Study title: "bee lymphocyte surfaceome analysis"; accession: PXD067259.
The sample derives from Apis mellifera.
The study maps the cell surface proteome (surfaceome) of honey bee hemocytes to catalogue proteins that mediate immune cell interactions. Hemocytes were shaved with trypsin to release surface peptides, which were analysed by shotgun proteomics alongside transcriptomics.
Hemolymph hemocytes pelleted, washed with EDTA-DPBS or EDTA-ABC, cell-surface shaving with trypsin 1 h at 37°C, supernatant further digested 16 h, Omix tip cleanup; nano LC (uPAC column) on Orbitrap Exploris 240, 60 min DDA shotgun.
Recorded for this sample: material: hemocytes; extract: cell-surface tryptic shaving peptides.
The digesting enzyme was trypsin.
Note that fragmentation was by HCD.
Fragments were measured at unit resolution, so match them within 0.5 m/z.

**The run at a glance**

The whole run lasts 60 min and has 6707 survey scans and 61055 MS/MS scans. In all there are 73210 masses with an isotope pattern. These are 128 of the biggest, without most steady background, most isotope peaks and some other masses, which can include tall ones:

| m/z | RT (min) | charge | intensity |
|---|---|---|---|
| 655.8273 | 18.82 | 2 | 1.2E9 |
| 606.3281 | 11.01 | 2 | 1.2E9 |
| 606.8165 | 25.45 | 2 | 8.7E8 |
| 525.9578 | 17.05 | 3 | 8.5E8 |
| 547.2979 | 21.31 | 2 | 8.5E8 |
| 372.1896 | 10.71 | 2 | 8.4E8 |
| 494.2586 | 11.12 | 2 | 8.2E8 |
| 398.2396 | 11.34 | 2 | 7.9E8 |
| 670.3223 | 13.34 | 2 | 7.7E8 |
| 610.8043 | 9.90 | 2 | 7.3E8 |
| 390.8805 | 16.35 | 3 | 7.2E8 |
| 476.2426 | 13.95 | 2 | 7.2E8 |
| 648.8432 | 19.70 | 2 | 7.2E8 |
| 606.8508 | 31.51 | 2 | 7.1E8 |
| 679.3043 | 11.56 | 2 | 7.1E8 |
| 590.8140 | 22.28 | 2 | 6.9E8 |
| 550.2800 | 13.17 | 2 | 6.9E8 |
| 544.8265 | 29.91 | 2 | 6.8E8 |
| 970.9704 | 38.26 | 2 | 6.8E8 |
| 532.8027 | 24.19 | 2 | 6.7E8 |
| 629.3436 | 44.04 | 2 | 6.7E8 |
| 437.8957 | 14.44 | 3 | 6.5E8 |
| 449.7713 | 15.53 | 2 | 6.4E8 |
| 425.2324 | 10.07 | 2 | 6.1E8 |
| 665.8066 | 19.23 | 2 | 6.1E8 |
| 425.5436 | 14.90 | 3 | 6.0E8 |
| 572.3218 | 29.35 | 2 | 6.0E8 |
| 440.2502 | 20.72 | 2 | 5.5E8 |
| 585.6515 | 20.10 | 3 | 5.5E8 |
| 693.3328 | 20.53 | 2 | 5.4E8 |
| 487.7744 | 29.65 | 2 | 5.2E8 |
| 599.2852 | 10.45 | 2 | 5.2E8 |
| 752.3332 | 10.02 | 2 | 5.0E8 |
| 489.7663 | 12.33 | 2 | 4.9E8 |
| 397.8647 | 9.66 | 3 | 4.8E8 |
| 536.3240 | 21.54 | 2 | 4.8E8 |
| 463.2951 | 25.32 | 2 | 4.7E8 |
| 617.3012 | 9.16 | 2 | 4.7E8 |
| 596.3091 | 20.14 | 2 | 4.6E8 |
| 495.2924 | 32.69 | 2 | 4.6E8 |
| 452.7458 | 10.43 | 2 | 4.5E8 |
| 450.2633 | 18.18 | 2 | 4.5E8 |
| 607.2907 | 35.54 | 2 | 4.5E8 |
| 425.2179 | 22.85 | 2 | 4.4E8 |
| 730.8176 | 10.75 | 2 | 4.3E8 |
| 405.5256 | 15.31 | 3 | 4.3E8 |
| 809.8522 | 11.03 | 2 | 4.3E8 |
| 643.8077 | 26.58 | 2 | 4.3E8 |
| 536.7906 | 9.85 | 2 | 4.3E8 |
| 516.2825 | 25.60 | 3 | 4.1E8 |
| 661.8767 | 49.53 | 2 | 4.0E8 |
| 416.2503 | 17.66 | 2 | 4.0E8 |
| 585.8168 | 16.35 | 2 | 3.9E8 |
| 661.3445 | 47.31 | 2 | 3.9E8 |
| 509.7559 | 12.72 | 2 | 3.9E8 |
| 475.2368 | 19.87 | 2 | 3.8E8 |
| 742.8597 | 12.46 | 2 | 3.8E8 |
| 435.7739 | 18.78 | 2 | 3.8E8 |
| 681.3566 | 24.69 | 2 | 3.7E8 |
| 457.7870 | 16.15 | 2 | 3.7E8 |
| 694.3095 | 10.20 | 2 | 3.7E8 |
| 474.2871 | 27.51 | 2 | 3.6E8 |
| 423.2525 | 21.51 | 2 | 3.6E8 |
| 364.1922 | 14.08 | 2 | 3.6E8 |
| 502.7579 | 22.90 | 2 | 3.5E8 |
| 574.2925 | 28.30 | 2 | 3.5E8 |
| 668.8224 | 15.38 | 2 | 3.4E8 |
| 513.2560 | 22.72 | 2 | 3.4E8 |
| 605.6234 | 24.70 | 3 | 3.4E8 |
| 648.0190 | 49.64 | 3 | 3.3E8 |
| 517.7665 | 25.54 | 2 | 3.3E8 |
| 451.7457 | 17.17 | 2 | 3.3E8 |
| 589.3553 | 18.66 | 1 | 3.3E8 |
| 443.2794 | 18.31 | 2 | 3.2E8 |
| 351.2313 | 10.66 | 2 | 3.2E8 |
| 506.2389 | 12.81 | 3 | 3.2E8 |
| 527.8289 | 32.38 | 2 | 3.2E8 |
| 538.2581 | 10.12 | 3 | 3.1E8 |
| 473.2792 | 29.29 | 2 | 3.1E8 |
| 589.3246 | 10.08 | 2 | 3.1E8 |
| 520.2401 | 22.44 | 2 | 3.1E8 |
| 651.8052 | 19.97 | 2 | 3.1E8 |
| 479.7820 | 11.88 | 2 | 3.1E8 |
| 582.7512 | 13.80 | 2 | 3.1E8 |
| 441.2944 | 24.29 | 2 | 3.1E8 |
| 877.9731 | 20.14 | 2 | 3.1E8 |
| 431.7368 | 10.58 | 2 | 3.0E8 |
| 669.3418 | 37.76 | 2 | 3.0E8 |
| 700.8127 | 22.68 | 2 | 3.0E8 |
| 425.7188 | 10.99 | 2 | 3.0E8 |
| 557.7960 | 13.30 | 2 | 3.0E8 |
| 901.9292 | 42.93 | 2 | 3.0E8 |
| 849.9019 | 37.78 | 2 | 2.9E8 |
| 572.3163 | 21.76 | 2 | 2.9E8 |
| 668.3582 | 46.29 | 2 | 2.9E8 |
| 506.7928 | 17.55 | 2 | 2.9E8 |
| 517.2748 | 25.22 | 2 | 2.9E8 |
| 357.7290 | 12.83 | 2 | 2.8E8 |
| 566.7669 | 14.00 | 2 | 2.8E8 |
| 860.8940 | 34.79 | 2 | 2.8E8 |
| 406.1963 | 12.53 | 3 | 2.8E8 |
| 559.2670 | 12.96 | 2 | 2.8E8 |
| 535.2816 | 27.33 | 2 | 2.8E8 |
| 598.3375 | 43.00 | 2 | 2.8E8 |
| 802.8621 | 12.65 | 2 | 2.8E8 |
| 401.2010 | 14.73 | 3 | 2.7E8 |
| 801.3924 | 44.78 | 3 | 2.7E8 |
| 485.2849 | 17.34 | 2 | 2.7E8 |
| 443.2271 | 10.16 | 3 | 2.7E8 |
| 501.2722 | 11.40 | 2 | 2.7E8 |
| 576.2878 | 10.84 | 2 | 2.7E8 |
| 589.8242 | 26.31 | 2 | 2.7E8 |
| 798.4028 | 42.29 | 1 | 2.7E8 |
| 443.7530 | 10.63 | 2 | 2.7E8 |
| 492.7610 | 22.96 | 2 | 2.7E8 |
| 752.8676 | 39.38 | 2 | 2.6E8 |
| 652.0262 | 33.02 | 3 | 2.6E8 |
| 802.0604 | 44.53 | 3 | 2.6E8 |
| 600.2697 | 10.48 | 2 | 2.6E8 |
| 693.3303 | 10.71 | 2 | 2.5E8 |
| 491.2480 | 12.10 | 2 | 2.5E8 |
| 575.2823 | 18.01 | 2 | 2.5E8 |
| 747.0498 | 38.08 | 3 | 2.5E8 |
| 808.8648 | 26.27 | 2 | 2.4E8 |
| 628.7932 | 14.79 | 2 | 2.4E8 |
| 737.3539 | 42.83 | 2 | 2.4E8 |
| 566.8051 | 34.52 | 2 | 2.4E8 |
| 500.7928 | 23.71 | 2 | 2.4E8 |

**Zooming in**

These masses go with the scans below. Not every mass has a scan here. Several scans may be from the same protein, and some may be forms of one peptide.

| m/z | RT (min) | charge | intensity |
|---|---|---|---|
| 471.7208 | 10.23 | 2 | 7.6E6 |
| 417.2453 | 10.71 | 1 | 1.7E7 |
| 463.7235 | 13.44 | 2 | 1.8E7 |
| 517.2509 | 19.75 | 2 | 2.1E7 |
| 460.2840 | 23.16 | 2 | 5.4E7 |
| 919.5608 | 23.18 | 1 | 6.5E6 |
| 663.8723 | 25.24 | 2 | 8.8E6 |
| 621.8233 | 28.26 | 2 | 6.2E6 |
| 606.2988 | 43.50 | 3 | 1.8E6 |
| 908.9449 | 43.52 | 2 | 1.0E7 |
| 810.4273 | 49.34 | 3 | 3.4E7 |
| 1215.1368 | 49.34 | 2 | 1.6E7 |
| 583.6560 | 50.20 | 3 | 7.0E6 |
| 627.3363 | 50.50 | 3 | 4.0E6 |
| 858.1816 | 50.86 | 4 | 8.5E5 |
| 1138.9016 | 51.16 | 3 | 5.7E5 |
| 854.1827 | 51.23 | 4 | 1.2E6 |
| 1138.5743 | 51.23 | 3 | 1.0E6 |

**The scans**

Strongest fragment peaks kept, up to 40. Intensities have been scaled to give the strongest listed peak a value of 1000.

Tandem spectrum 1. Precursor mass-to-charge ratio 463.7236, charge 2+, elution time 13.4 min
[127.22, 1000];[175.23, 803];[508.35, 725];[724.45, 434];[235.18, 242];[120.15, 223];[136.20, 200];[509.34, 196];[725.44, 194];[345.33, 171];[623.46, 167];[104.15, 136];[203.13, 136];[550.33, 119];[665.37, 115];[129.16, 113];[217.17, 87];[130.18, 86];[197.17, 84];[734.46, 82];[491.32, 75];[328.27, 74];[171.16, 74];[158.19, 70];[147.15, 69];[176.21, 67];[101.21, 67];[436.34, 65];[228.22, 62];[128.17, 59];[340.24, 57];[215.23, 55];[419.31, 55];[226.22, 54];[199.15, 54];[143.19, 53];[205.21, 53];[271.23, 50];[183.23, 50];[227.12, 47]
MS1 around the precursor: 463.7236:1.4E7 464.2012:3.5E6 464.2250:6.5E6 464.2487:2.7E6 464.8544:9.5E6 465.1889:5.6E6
Ranking:
- AMTDYGIR (confidence 0.99)
From: Uncharacterized protein LOC409180 isoform X1 (LOC409180, A0A7M7IMH5)
What each peak is:
- 175.23: y1
- 345.33: y3
- 508.35: y4
- 623.46: y5
- 724.45: y6
- 203.13: b2
- 419.31: b4
- 158.19: y1-NH3
- 271.23: y2-NH3
- 328.27: y3-NH3
- 491.32: y4-NH3
- 734.46: b7-H2O
- 104.15: immonium M
- 136.20: immonium Y
- 509.34: y4 isotope
- 725.44: y6 isotope

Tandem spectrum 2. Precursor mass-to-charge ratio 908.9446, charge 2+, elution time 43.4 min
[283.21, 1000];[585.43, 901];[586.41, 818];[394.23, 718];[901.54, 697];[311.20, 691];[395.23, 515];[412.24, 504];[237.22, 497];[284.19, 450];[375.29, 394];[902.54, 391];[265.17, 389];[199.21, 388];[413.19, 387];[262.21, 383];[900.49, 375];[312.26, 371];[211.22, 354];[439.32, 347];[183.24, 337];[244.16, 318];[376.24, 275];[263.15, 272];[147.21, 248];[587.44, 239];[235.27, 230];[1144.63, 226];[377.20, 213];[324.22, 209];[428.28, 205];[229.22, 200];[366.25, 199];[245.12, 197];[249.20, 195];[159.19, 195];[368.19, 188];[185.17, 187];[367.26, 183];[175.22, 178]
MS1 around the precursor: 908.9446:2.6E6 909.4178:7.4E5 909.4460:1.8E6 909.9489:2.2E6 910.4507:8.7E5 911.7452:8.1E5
Ranking:
- YFTYVNEPSMPILDK (confidence 0.99)
From: Uncharacterized protein LOC409180 isoform X1 (LOC409180, A0A7M7IMH5)
What each peak is:
- 147.21: y1
- 262.21: y2
- 375.29: y3
- 585.43: y5
- 311.20: b2
- 412.24: b3
- 394.23: b3-H2O
- 283.21: a2

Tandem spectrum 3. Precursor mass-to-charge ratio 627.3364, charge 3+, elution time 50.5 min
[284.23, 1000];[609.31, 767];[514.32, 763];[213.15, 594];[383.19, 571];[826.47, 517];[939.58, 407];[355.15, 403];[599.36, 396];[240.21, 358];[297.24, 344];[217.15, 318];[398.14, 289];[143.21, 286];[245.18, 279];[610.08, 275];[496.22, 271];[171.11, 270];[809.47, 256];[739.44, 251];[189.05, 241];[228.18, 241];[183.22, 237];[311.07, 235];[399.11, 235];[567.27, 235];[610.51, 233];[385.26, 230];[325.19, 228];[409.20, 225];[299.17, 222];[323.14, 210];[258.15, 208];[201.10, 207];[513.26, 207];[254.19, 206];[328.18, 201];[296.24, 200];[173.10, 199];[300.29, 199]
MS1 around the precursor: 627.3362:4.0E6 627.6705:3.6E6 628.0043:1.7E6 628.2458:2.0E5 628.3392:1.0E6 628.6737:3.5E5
Ranking:
- MGIGSIPDAVLSLLDNHK (confidence 0.90)
From: Uncharacterized protein LOC409180 isoform X1 (LOC409180, A0A7M7IMH5)
What each peak is:
- 284.23: y2
- 398.14: y3
- 513.26: y4
- 739.44: y6
- 826.47: y7
- 939.58: y8
- 409.20: y11^3
- 189.05: b2
- 496.22: y4-NH3
- 609.31: y5-NH3
- 809.47: y7-NH3
- 171.11: b2-H2O

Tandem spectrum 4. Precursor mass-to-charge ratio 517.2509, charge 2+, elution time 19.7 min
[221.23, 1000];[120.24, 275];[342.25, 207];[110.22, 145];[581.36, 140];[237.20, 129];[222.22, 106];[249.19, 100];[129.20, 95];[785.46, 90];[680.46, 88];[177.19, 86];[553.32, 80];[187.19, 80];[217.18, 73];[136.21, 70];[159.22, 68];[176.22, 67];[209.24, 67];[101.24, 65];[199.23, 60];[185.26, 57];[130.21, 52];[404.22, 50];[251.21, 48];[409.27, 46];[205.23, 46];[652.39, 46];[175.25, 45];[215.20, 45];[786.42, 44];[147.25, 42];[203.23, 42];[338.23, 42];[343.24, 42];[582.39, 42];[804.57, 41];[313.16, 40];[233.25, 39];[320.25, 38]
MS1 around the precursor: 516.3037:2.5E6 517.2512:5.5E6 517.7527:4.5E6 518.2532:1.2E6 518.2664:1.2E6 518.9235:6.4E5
Ranking:
- TFGDASIHVS (confidence 0.30)
- something else (confidence 0.70)
From: Uncharacterized protein LOC409180 isoform X1 (LOC409180, A0A7M7IMH5), if the peptide is right
What each peak is:
- 205.23: y2
- 342.25: y3
- 785.46: y8
- 249.19: b2
- 187.19: y2-H2O
- 221.23: a2
- 110.22: immonium H
- 120.24: immonium F
- 786.42: y8 isotope

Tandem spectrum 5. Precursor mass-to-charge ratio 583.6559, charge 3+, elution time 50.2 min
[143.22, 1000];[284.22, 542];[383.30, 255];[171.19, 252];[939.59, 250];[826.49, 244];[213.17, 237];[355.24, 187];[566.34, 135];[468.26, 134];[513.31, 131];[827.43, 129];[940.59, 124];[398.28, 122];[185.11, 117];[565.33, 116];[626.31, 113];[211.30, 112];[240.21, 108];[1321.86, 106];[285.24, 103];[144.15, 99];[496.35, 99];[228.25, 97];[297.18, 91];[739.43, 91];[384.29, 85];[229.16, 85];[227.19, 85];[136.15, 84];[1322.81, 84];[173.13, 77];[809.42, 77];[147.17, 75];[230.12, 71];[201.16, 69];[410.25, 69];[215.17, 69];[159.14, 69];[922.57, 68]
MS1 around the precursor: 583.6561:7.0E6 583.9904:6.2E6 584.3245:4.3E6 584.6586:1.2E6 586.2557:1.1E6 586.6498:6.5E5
Compared with scan 3, this peptide measures about 131.04 Da lighter. The peaks in common include that scan's y2, y3, y4, y6, y7 and y8.
Ranking:
- GIGSIPDAVLSLLDNHK (confidence 0.99)
From: Uncharacterized protein LOC409180 isoform X1 (LOC409180, A0A7M7IMH5)
What each peak is:
- 147.17: y1
- 284.22: y2
- 398.28: y3
- 513.31: y4
- 626.31: y5
- 739.43: y6
- 826.49: y7
- 939.59: y8
- 1321.86: y12
- 171.19: b2
- 228.25: b3
- 496.35: y4-NH3
- 809.42: y7-NH3
- 922.57: y8-NH3
- 297.18: b4-H2O
- 410.25: b5-H2O
- 143.22: a2
- 827.43: y7 isotope
- 940.59: y8 isotope
- 1322.81: y12 isotope

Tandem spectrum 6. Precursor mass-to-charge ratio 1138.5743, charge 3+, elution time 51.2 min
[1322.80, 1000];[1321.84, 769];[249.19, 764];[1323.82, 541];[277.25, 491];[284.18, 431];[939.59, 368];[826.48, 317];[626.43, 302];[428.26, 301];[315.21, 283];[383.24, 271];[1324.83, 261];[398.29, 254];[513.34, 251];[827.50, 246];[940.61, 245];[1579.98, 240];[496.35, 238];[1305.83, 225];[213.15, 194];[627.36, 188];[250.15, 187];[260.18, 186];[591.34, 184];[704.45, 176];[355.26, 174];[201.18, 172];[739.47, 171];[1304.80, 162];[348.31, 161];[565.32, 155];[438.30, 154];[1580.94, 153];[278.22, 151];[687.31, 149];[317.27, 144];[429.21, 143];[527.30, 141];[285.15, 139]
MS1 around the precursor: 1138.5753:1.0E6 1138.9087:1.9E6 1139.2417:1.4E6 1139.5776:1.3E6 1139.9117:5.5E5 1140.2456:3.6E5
Against scan 3, the neutral mass is about 1533.71 Da heavier. Shared peaks include scan 3's y2, y3, y4, y6, y7 and y8.
Ranking:
- YIAENLVENGATMQMGIGSIPDAVLSLLDNHK (confidence 0.90)
From: Uncharacterized protein LOC409180 isoform X1 (LOC409180, A0A7M7IMH5)
What each peak is:
- 284.18: y2
- 398.29: y3
- 513.34: y4
- 626.43: y5
- 739.47: y6
- 826.48: y7
- 939.59: y8
- 1321.84: y12
- 277.25: b2
- 348.31: b3
- 591.34: b5
- 704.45: b6
- 496.35: y4-NH3
- 1304.80: y12-NH3
- 260.18: b2-NH3
- 687.31: b6-NH3
- 249.19: a2

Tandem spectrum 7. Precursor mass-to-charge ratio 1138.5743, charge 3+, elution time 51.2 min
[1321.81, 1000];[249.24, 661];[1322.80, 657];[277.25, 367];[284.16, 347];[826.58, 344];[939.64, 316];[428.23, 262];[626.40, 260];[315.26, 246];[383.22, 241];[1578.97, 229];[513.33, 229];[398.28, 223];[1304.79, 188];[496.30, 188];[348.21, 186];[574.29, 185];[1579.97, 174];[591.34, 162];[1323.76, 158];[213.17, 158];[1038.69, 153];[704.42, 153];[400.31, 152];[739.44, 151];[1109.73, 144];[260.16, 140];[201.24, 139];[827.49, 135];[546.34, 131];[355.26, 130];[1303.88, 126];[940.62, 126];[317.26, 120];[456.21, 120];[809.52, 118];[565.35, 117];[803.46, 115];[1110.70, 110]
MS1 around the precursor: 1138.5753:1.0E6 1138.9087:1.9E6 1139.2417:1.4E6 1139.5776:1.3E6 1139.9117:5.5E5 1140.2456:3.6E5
Same precursor as scan 6 and at about the same time. Shared peaks include that scan's y2, y3, y4, y5, y6, y7, y8 and y12.
Ranking:
- YIAENLVENGATMQMGIGSIPDAVLSLLDNHK (confidence 0.99)
From: Uncharacterized protein LOC409180 isoform X1 (LOC409180, A0A7M7IMH5)
What each peak is:
- 284.16: y2
- 398.28: y3
- 513.33: y4
- 626.40: y5
- 739.44: y6
- 826.58: y7
- 939.64: y8
- 1038.69: y9
- 1109.73: y10
- 1321.81: y12
- 1578.97: y15
- 277.25: b2
- 348.21: b3
- 591.34: b5
- 704.42: b6
- 803.46: b7
- 496.30: y4-NH3
- 809.52: y7-NH3
- 1303.88: y12-H2O
- 1304.79: y12-NH3
- 260.16: b2-NH3
- 574.29: b5-NH3
- 249.24: a2
- 827.49: y7 isotope
- 1110.70: y10 isotope
- 1322.80: y12 isotope
- 1579.97: y15 isotope

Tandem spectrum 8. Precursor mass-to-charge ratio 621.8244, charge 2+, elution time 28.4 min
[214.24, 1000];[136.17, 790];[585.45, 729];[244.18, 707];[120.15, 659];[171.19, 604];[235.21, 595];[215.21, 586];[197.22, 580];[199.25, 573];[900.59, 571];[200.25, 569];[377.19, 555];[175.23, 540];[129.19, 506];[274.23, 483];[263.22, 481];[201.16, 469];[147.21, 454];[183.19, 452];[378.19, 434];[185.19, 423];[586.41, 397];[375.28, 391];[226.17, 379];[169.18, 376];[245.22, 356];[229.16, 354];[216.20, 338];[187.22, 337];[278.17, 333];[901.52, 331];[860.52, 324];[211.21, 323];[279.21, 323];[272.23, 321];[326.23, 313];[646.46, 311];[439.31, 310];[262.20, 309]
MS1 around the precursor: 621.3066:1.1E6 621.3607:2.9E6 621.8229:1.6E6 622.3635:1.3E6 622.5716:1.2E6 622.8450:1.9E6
Relative to scan 2, this peptide measures about 574.24 Da lighter. Shared peaks include scan 2's y1, y2, y3 and y5.
Ranking:
- VNEPSMPILDK (confidence 0.99)
From: Uncharacterized protein LOC409180 isoform X1 (LOC409180, A0A7M7IMH5)
What each peak is:
- 147.21: y1
- 262.20: y2
- 375.28: y3
- 585.45: y5
- 900.59: y8
- 214.24: b2
- 129.19: y1-H2O
- 326.23: b3-NH3
- 901.52: y8 isotope

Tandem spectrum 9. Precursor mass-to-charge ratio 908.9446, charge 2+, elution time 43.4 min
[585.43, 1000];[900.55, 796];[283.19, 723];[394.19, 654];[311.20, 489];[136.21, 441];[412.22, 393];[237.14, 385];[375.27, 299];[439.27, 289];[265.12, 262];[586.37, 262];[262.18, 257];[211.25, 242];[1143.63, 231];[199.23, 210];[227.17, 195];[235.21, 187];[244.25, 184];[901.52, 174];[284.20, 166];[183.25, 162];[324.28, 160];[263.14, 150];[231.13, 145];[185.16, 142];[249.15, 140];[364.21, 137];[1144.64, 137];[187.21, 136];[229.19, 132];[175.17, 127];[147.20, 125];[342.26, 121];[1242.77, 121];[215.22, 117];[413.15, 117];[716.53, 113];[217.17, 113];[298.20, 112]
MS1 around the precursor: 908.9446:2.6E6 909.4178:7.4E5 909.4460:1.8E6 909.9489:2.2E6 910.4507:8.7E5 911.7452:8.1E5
The same precursor as scan 2 and at about the same time. Recurring here: scan 2's b2, b3, y1, y2, y3 and y5.
Ranking:
- YFTYVNEPSMPILDK (confidence 0.99)
From: Uncharacterized protein LOC409180 isoform X1 (LOC409180, A0A7M7IMH5)
What each peak is:
- 147.20: y1
- 262.18: y2
- 375.27: y3
- 585.43: y5
- 716.53: y6
- 900.55: y8
- 1143.63: y10
- 1242.77: y11
- 311.20: b2
- 412.22: b3
- 244.25: y2-H2O
- 394.19: b3-H2O
- 283.19: a2
- 413.15: b3 isotope
- 586.37: y5 isotope
- 901.52: y8 isotope
- 1144.64: y10 isotope

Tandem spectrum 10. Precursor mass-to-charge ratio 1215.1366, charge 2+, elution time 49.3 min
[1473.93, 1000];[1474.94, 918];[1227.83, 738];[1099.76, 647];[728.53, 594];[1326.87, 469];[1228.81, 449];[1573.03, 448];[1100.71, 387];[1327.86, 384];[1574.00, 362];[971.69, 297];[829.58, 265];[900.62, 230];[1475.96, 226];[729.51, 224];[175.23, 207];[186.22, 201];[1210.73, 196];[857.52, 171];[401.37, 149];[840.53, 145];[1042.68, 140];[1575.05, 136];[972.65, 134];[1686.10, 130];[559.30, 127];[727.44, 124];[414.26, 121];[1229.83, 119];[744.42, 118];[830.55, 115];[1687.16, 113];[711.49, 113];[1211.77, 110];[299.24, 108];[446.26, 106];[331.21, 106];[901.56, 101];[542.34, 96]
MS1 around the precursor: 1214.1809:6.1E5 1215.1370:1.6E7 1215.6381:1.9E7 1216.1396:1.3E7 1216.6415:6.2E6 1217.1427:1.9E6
Ranking:
- ANLDSDQLVFVQGAAATPTELLR (confidence 0.99)
From: Uncharacterized protein LOC409180 isoform X1 (LOC409180, A0A7M7IMH5)
What each peak is:
- 175.23: y1
- 401.37: y3
- 728.53: y6
- 829.58: y7
- 900.62: y8
- 971.69: y9
- 1042.68: y10
- 1099.76: y11
- 1227.83: y12
- 1326.87: y13
- 1473.93: y14
- 1573.03: y15
- 1686.10: y16
- 186.22: b2
- 299.24: b3
- 414.26: b4
- 744.42: b7
- 857.52: b8
- 711.49: y6-NH3
- 1210.73: y12-NH3
- 727.44: b7-NH3
- 840.53: b8-NH3
- 729.51: y6 isotope
- 830.55: y7 isotope
- 901.56: y8 isotope
- 972.65: y9 isotope
- 1100.71: y11 isotope
- 1211.77: y12-NH3 isotope
- 1228.81: y12 isotope
- 1327.86: y13 isotope
- 1474.94: y14 isotope
- 1574.00: y15 isotope
- 1687.16: y16 isotope

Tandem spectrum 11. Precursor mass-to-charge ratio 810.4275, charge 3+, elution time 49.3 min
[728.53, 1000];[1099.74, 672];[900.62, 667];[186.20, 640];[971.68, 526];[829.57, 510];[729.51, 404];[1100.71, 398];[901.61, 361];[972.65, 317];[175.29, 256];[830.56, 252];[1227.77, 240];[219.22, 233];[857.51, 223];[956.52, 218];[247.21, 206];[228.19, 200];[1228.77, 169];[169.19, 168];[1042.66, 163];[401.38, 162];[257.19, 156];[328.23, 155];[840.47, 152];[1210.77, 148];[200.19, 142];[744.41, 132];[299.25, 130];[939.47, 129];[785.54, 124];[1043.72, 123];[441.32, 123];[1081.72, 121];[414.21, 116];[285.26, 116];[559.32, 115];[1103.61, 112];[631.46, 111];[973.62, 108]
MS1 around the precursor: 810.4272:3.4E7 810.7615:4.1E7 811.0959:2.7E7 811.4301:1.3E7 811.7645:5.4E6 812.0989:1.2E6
The same neutral mass as scan 10, at another charge and at about the same time. Recurring here: that scan's y3, y6, y7, y8, y9, y10, y11 and y12.
Ranking:
- ANLDSDQLVFVQGAAATPTELLR (confidence 0.99)
From: Uncharacterized protein LOC409180 isoform X1 (LOC409180, A0A7M7IMH5)
What each peak is:
- 175.29: y1
- 401.38: y3
- 631.46: y5
- 728.53: y6
- 829.57: y7
- 900.62: y8
- 971.68: y9
- 1042.66: y10
- 1099.74: y11
- 1227.77: y12
- 186.20: b2
- 299.25: b3
- 414.21: b4
- 744.41: b7
- 857.51: b8
- 956.52: b9
- 1103.61: b10
- 1081.72: y11-H2O
- 1210.77: y12-NH3
- 169.19: b2-NH3
- 840.47: b8-NH3
- 939.47: b9-NH3
- 729.51: y6 isotope
- 830.56: y7 isotope
- 901.61: y8 isotope
- 972.65: y9 isotope
- 1043.72: y10 isotope
- 1100.71: y11 isotope
- 1228.77: y12 isotope

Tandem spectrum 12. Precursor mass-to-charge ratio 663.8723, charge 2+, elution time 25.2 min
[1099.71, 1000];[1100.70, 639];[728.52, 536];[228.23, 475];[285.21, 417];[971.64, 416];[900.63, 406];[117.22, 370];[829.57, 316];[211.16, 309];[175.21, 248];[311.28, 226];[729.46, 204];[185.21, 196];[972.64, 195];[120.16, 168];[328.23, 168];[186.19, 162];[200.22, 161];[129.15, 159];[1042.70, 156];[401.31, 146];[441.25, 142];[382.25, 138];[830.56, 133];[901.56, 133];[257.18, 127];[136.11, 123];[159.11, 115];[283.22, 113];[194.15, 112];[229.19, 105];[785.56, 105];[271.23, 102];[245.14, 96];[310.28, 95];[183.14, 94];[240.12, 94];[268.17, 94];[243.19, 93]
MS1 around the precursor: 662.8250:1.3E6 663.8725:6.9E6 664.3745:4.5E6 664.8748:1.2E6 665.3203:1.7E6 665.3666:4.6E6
Against scan 10, this peptide measures about 1102.53 Da lighter. Recurring here: scan 10's y1, y3, y6, y7, y8, y9, y10 and y11.
Ranking:
- VQGAAATPTELLR (confidence 0.99)
From: Uncharacterized protein LOC409180 isoform X1 (LOC409180, A0A7M7IMH5)
What each peak is:
- 175.21: y1
- 401.31: y3
- 728.52: y6
- 829.57: y7
- 900.63: y8
- 971.64: y9
- 1042.70: y10
- 1099.71: y11
- 228.23: b2
- 285.21: b3
- 271.23: y2-NH3
- 211.16: b2-NH3
- 268.17: b3-NH3
- 200.22: a2
- 257.18: a3
- 328.23: a4
- 729.46: y6 isotope
- 830.56: y7 isotope
- 901.56: y8 isotope
- 972.64: y9 isotope
- 1100.70: y11 isotope

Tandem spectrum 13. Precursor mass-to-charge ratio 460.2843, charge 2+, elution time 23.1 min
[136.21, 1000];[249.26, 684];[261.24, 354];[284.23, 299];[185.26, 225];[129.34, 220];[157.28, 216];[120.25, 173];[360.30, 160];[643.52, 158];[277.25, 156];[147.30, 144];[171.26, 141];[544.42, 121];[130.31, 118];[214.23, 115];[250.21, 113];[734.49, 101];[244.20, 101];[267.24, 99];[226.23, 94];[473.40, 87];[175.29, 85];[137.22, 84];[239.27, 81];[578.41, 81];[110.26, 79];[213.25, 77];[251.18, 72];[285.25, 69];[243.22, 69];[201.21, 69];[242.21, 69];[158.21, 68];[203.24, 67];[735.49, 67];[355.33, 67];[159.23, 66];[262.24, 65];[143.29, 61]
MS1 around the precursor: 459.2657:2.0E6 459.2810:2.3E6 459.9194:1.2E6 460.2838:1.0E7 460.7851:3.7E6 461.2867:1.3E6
Ranking:
- YIVALVNK (confidence 0.99)
From: Uncharacterized protein LOC409180 isoform X1 (LOC409180, A0A7M7IMH5)
What each peak is:
- 147.30: y1
- 261.24: y2
- 360.30: y3
- 473.40: y4
- 544.42: y5
- 643.52: y6
- 277.25: b2
- 243.22: y2-H2O
- 244.20: y2-NH3
- 249.26: a2

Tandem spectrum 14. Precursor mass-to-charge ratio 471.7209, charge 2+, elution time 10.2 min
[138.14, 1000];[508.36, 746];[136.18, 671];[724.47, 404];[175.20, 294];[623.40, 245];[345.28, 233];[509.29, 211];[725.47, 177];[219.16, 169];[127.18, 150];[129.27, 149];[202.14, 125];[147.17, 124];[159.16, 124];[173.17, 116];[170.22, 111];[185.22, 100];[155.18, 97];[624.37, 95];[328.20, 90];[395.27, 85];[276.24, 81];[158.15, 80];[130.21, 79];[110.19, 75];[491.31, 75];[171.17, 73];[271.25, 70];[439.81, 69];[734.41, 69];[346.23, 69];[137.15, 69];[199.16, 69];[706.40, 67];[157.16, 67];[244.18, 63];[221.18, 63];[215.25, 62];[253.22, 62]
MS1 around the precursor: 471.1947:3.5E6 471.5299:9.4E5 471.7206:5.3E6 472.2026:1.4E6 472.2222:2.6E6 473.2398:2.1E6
Compared with scan 1, this peptide measures about 15.99 Da heavier. The peaks in common include scan 1's y1, y3, y4, y5 and y6. Shifted by that mass: scan 1's b2 to 219.16.
Ranking:
- AM(+15.99)TDYGIR (confidence 0.99)
From: Uncharacterized protein LOC409180 isoform X1 (LOC409180, A0A7M7IMH5)
What each peak is:
- 175.20: y1
- 345.28: y3
- 508.36: y4
- 623.40: y5
- 724.47: y6
- 219.16: b2
- 157.16: y1-H2O
- 158.15: y1-NH3
- 271.25: y2-NH3
- 328.20: y3-NH3
- 491.31: y4-NH3
- 706.40: y6-H2O
- 202.14: b2-NH3
- 136.18: immonium Y
- 509.29: y4 isotope
- 624.37: y5 isotope
- 725.47: y6 isotope

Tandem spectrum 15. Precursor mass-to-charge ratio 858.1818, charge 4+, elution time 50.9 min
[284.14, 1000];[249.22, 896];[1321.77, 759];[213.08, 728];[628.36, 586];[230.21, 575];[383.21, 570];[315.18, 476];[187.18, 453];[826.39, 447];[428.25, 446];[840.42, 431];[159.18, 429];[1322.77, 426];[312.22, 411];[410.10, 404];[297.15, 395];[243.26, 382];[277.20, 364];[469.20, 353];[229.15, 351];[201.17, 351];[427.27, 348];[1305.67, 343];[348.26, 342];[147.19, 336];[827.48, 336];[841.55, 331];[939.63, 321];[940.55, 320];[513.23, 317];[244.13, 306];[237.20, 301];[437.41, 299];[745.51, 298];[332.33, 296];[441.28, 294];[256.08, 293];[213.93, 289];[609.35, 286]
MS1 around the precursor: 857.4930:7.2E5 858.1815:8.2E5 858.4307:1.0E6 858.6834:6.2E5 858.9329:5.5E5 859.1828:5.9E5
Relative to scan 6, the neutral mass is about 16.00 Da heavier. The peaks in common include that scan's b2, b3, y2, y4, y7, y8 and y12.
Ranking:
- YIAENLVENGATM(+15.99)QMGIGSIPDAVLSLLDNHK (confidence 0.80)
- YIAENLVENGATMQM(+15.99)GIGSIPDAVLSLLDNHK (confidence 0.10)
The doubt is over which residue is modified.
From: Uncharacterized protein LOC409180 isoform X1 (LOC409180, A0A7M7IMH5)
What each peak is under the best match:
- 147.19: y1
- 284.14: y2
- 513.23: y4
- 826.39: y7
- 939.63: y8
- 1321.77: y12
- 277.20: b2
- 348.26: b3
- 609.35: y5-NH3
- 249.22: a2
- 1322.77: y12 isotope

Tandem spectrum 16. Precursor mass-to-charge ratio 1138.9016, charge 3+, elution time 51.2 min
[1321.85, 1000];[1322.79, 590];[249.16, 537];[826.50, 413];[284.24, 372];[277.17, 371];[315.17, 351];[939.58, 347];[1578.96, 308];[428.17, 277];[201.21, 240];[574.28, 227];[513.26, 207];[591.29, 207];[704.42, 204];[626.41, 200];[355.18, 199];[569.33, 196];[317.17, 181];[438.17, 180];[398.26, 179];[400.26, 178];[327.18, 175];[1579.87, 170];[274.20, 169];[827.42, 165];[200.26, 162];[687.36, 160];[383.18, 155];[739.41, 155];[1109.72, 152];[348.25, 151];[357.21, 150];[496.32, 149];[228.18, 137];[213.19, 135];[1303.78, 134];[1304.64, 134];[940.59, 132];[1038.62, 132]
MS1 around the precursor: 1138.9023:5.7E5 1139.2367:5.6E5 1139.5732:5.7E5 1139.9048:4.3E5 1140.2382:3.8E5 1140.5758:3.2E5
Against scan 6, the neutral mass is about 0.98 Da heavier. The peaks in common include that scan's y2, y3, y4, y5, y6, y7, y8 and y12.
Ranking:
- YIAENLVEN(+0.98)GATMQMGIGSIPDAVLSLLDNHK (confidence 0.90)
- YIAENLVENGATMQ(+0.98)MGIGSIPDAVLSLLDNHK (confidence 0.05)
The doubt is over which residue is modified.
From: Uncharacterized protein LOC409180 isoform X1 (LOC409180, A0A7M7IMH5)
What each peak is under the best match:
- 284.24: y2
- 398.26: y3
- 513.26: y4
- 626.41: y5
- 739.41: y6
- 826.50: y7
- 939.58: y8
- 1038.62: y9
- 1109.72: y10
- 1321.85: y12
- 1578.96: y15
- 277.17: b2
- 348.25: b3
- 591.29: b5
- 704.42: b6
- 496.32: y4-NH3
- 1303.78: y12-H2O
- 574.28: b5-NH3
- 687.36: b6-NH3
- 249.16: a2
- 827.42: y7 isotope
- 1304.64: y12-H2O isotope
- 1322.79: y12 isotope
- 1579.87: y15 isotope

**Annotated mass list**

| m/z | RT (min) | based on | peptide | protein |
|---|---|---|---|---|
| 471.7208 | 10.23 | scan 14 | AM(+15.99)TDYGIR | Uncharacterized protein LOC409180 isoform X1 (A0A7M7IMH5) |
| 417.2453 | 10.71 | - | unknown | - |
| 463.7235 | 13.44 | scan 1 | AMTDYGIR | Uncharacterized protein LOC409180 isoform X1 (A0A7M7IMH5) |
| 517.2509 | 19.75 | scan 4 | TFGDASIHVS (only a guess) | Uncharacterized protein LOC409180 isoform X1 (A0A7M7IMH5), if the peptide is right |
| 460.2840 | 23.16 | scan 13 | YIVALVNK | Uncharacterized protein LOC409180 isoform X1 (A0A7M7IMH5) |
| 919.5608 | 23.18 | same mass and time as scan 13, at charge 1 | YIVALVNK | Uncharacterized protein LOC409180 isoform X1 (A0A7M7IMH5) |
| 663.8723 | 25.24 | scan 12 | VQGAAATPTELLR | Uncharacterized protein LOC409180 isoform X1 (A0A7M7IMH5) |
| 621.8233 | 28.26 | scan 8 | VNEPSMPILDK | Uncharacterized protein LOC409180 isoform X1 (A0A7M7IMH5) |
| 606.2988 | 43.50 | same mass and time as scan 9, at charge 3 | YFTYVNEPSMPILDK | Uncharacterized protein LOC409180 isoform X1 (A0A7M7IMH5) |
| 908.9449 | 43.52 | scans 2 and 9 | YFTYVNEPSMPILDK | Uncharacterized protein LOC409180 isoform X1 (A0A7M7IMH5) |
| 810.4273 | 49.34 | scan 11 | ANLDSDQLVFVQGAAATPTELLR | Uncharacterized protein LOC409180 isoform X1 (A0A7M7IMH5) |
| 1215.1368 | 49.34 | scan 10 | ANLDSDQLVFVQGAAATPTELLR | Uncharacterized protein LOC409180 isoform X1 (A0A7M7IMH5) |
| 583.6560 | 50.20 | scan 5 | GIGSIPDAVLSLLDNHK | Uncharacterized protein LOC409180 isoform X1 (A0A7M7IMH5) |
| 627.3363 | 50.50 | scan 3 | MGIGSIPDAVLSLLDNHK | Uncharacterized protein LOC409180 isoform X1 (A0A7M7IMH5) |
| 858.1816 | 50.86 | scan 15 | YIAENLVENGATM(+15.99)QMGIGSIPDAVLSLLDNHK (site uncertain) | Uncharacterized protein LOC409180 isoform X1 (A0A7M7IMH5) |
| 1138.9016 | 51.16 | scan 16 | YIAENLVEN(+0.98)GATMQMGIGSIPDAVLSLLDNHK (site uncertain) | Uncharacterized protein LOC409180 isoform X1 (A0A7M7IMH5) |
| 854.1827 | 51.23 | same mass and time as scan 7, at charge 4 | YIAENLVENGATMQMGIGSIPDAVLSLLDNHK | Uncharacterized protein LOC409180 isoform X1 (A0A7M7IMH5) |
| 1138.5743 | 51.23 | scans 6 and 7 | YIAENLVENGATMQMGIGSIPDAVLSLLDNHK | Uncharacterized protein LOC409180 isoform X1 (A0A7M7IMH5) |

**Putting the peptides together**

- Scans 1, 2, 3, 5, 6, 7, 8, 9, 10, 11, 12, 13, 14, 15 and 16: 9 peptides of Uncharacterized protein LOC409180 isoform X1 (LOC409180, A0A7M7IMH5). These scans cover residues 32-46, 61-91, 194-201 and 245-276 of its 481 residues. Scan 4 may belong here too.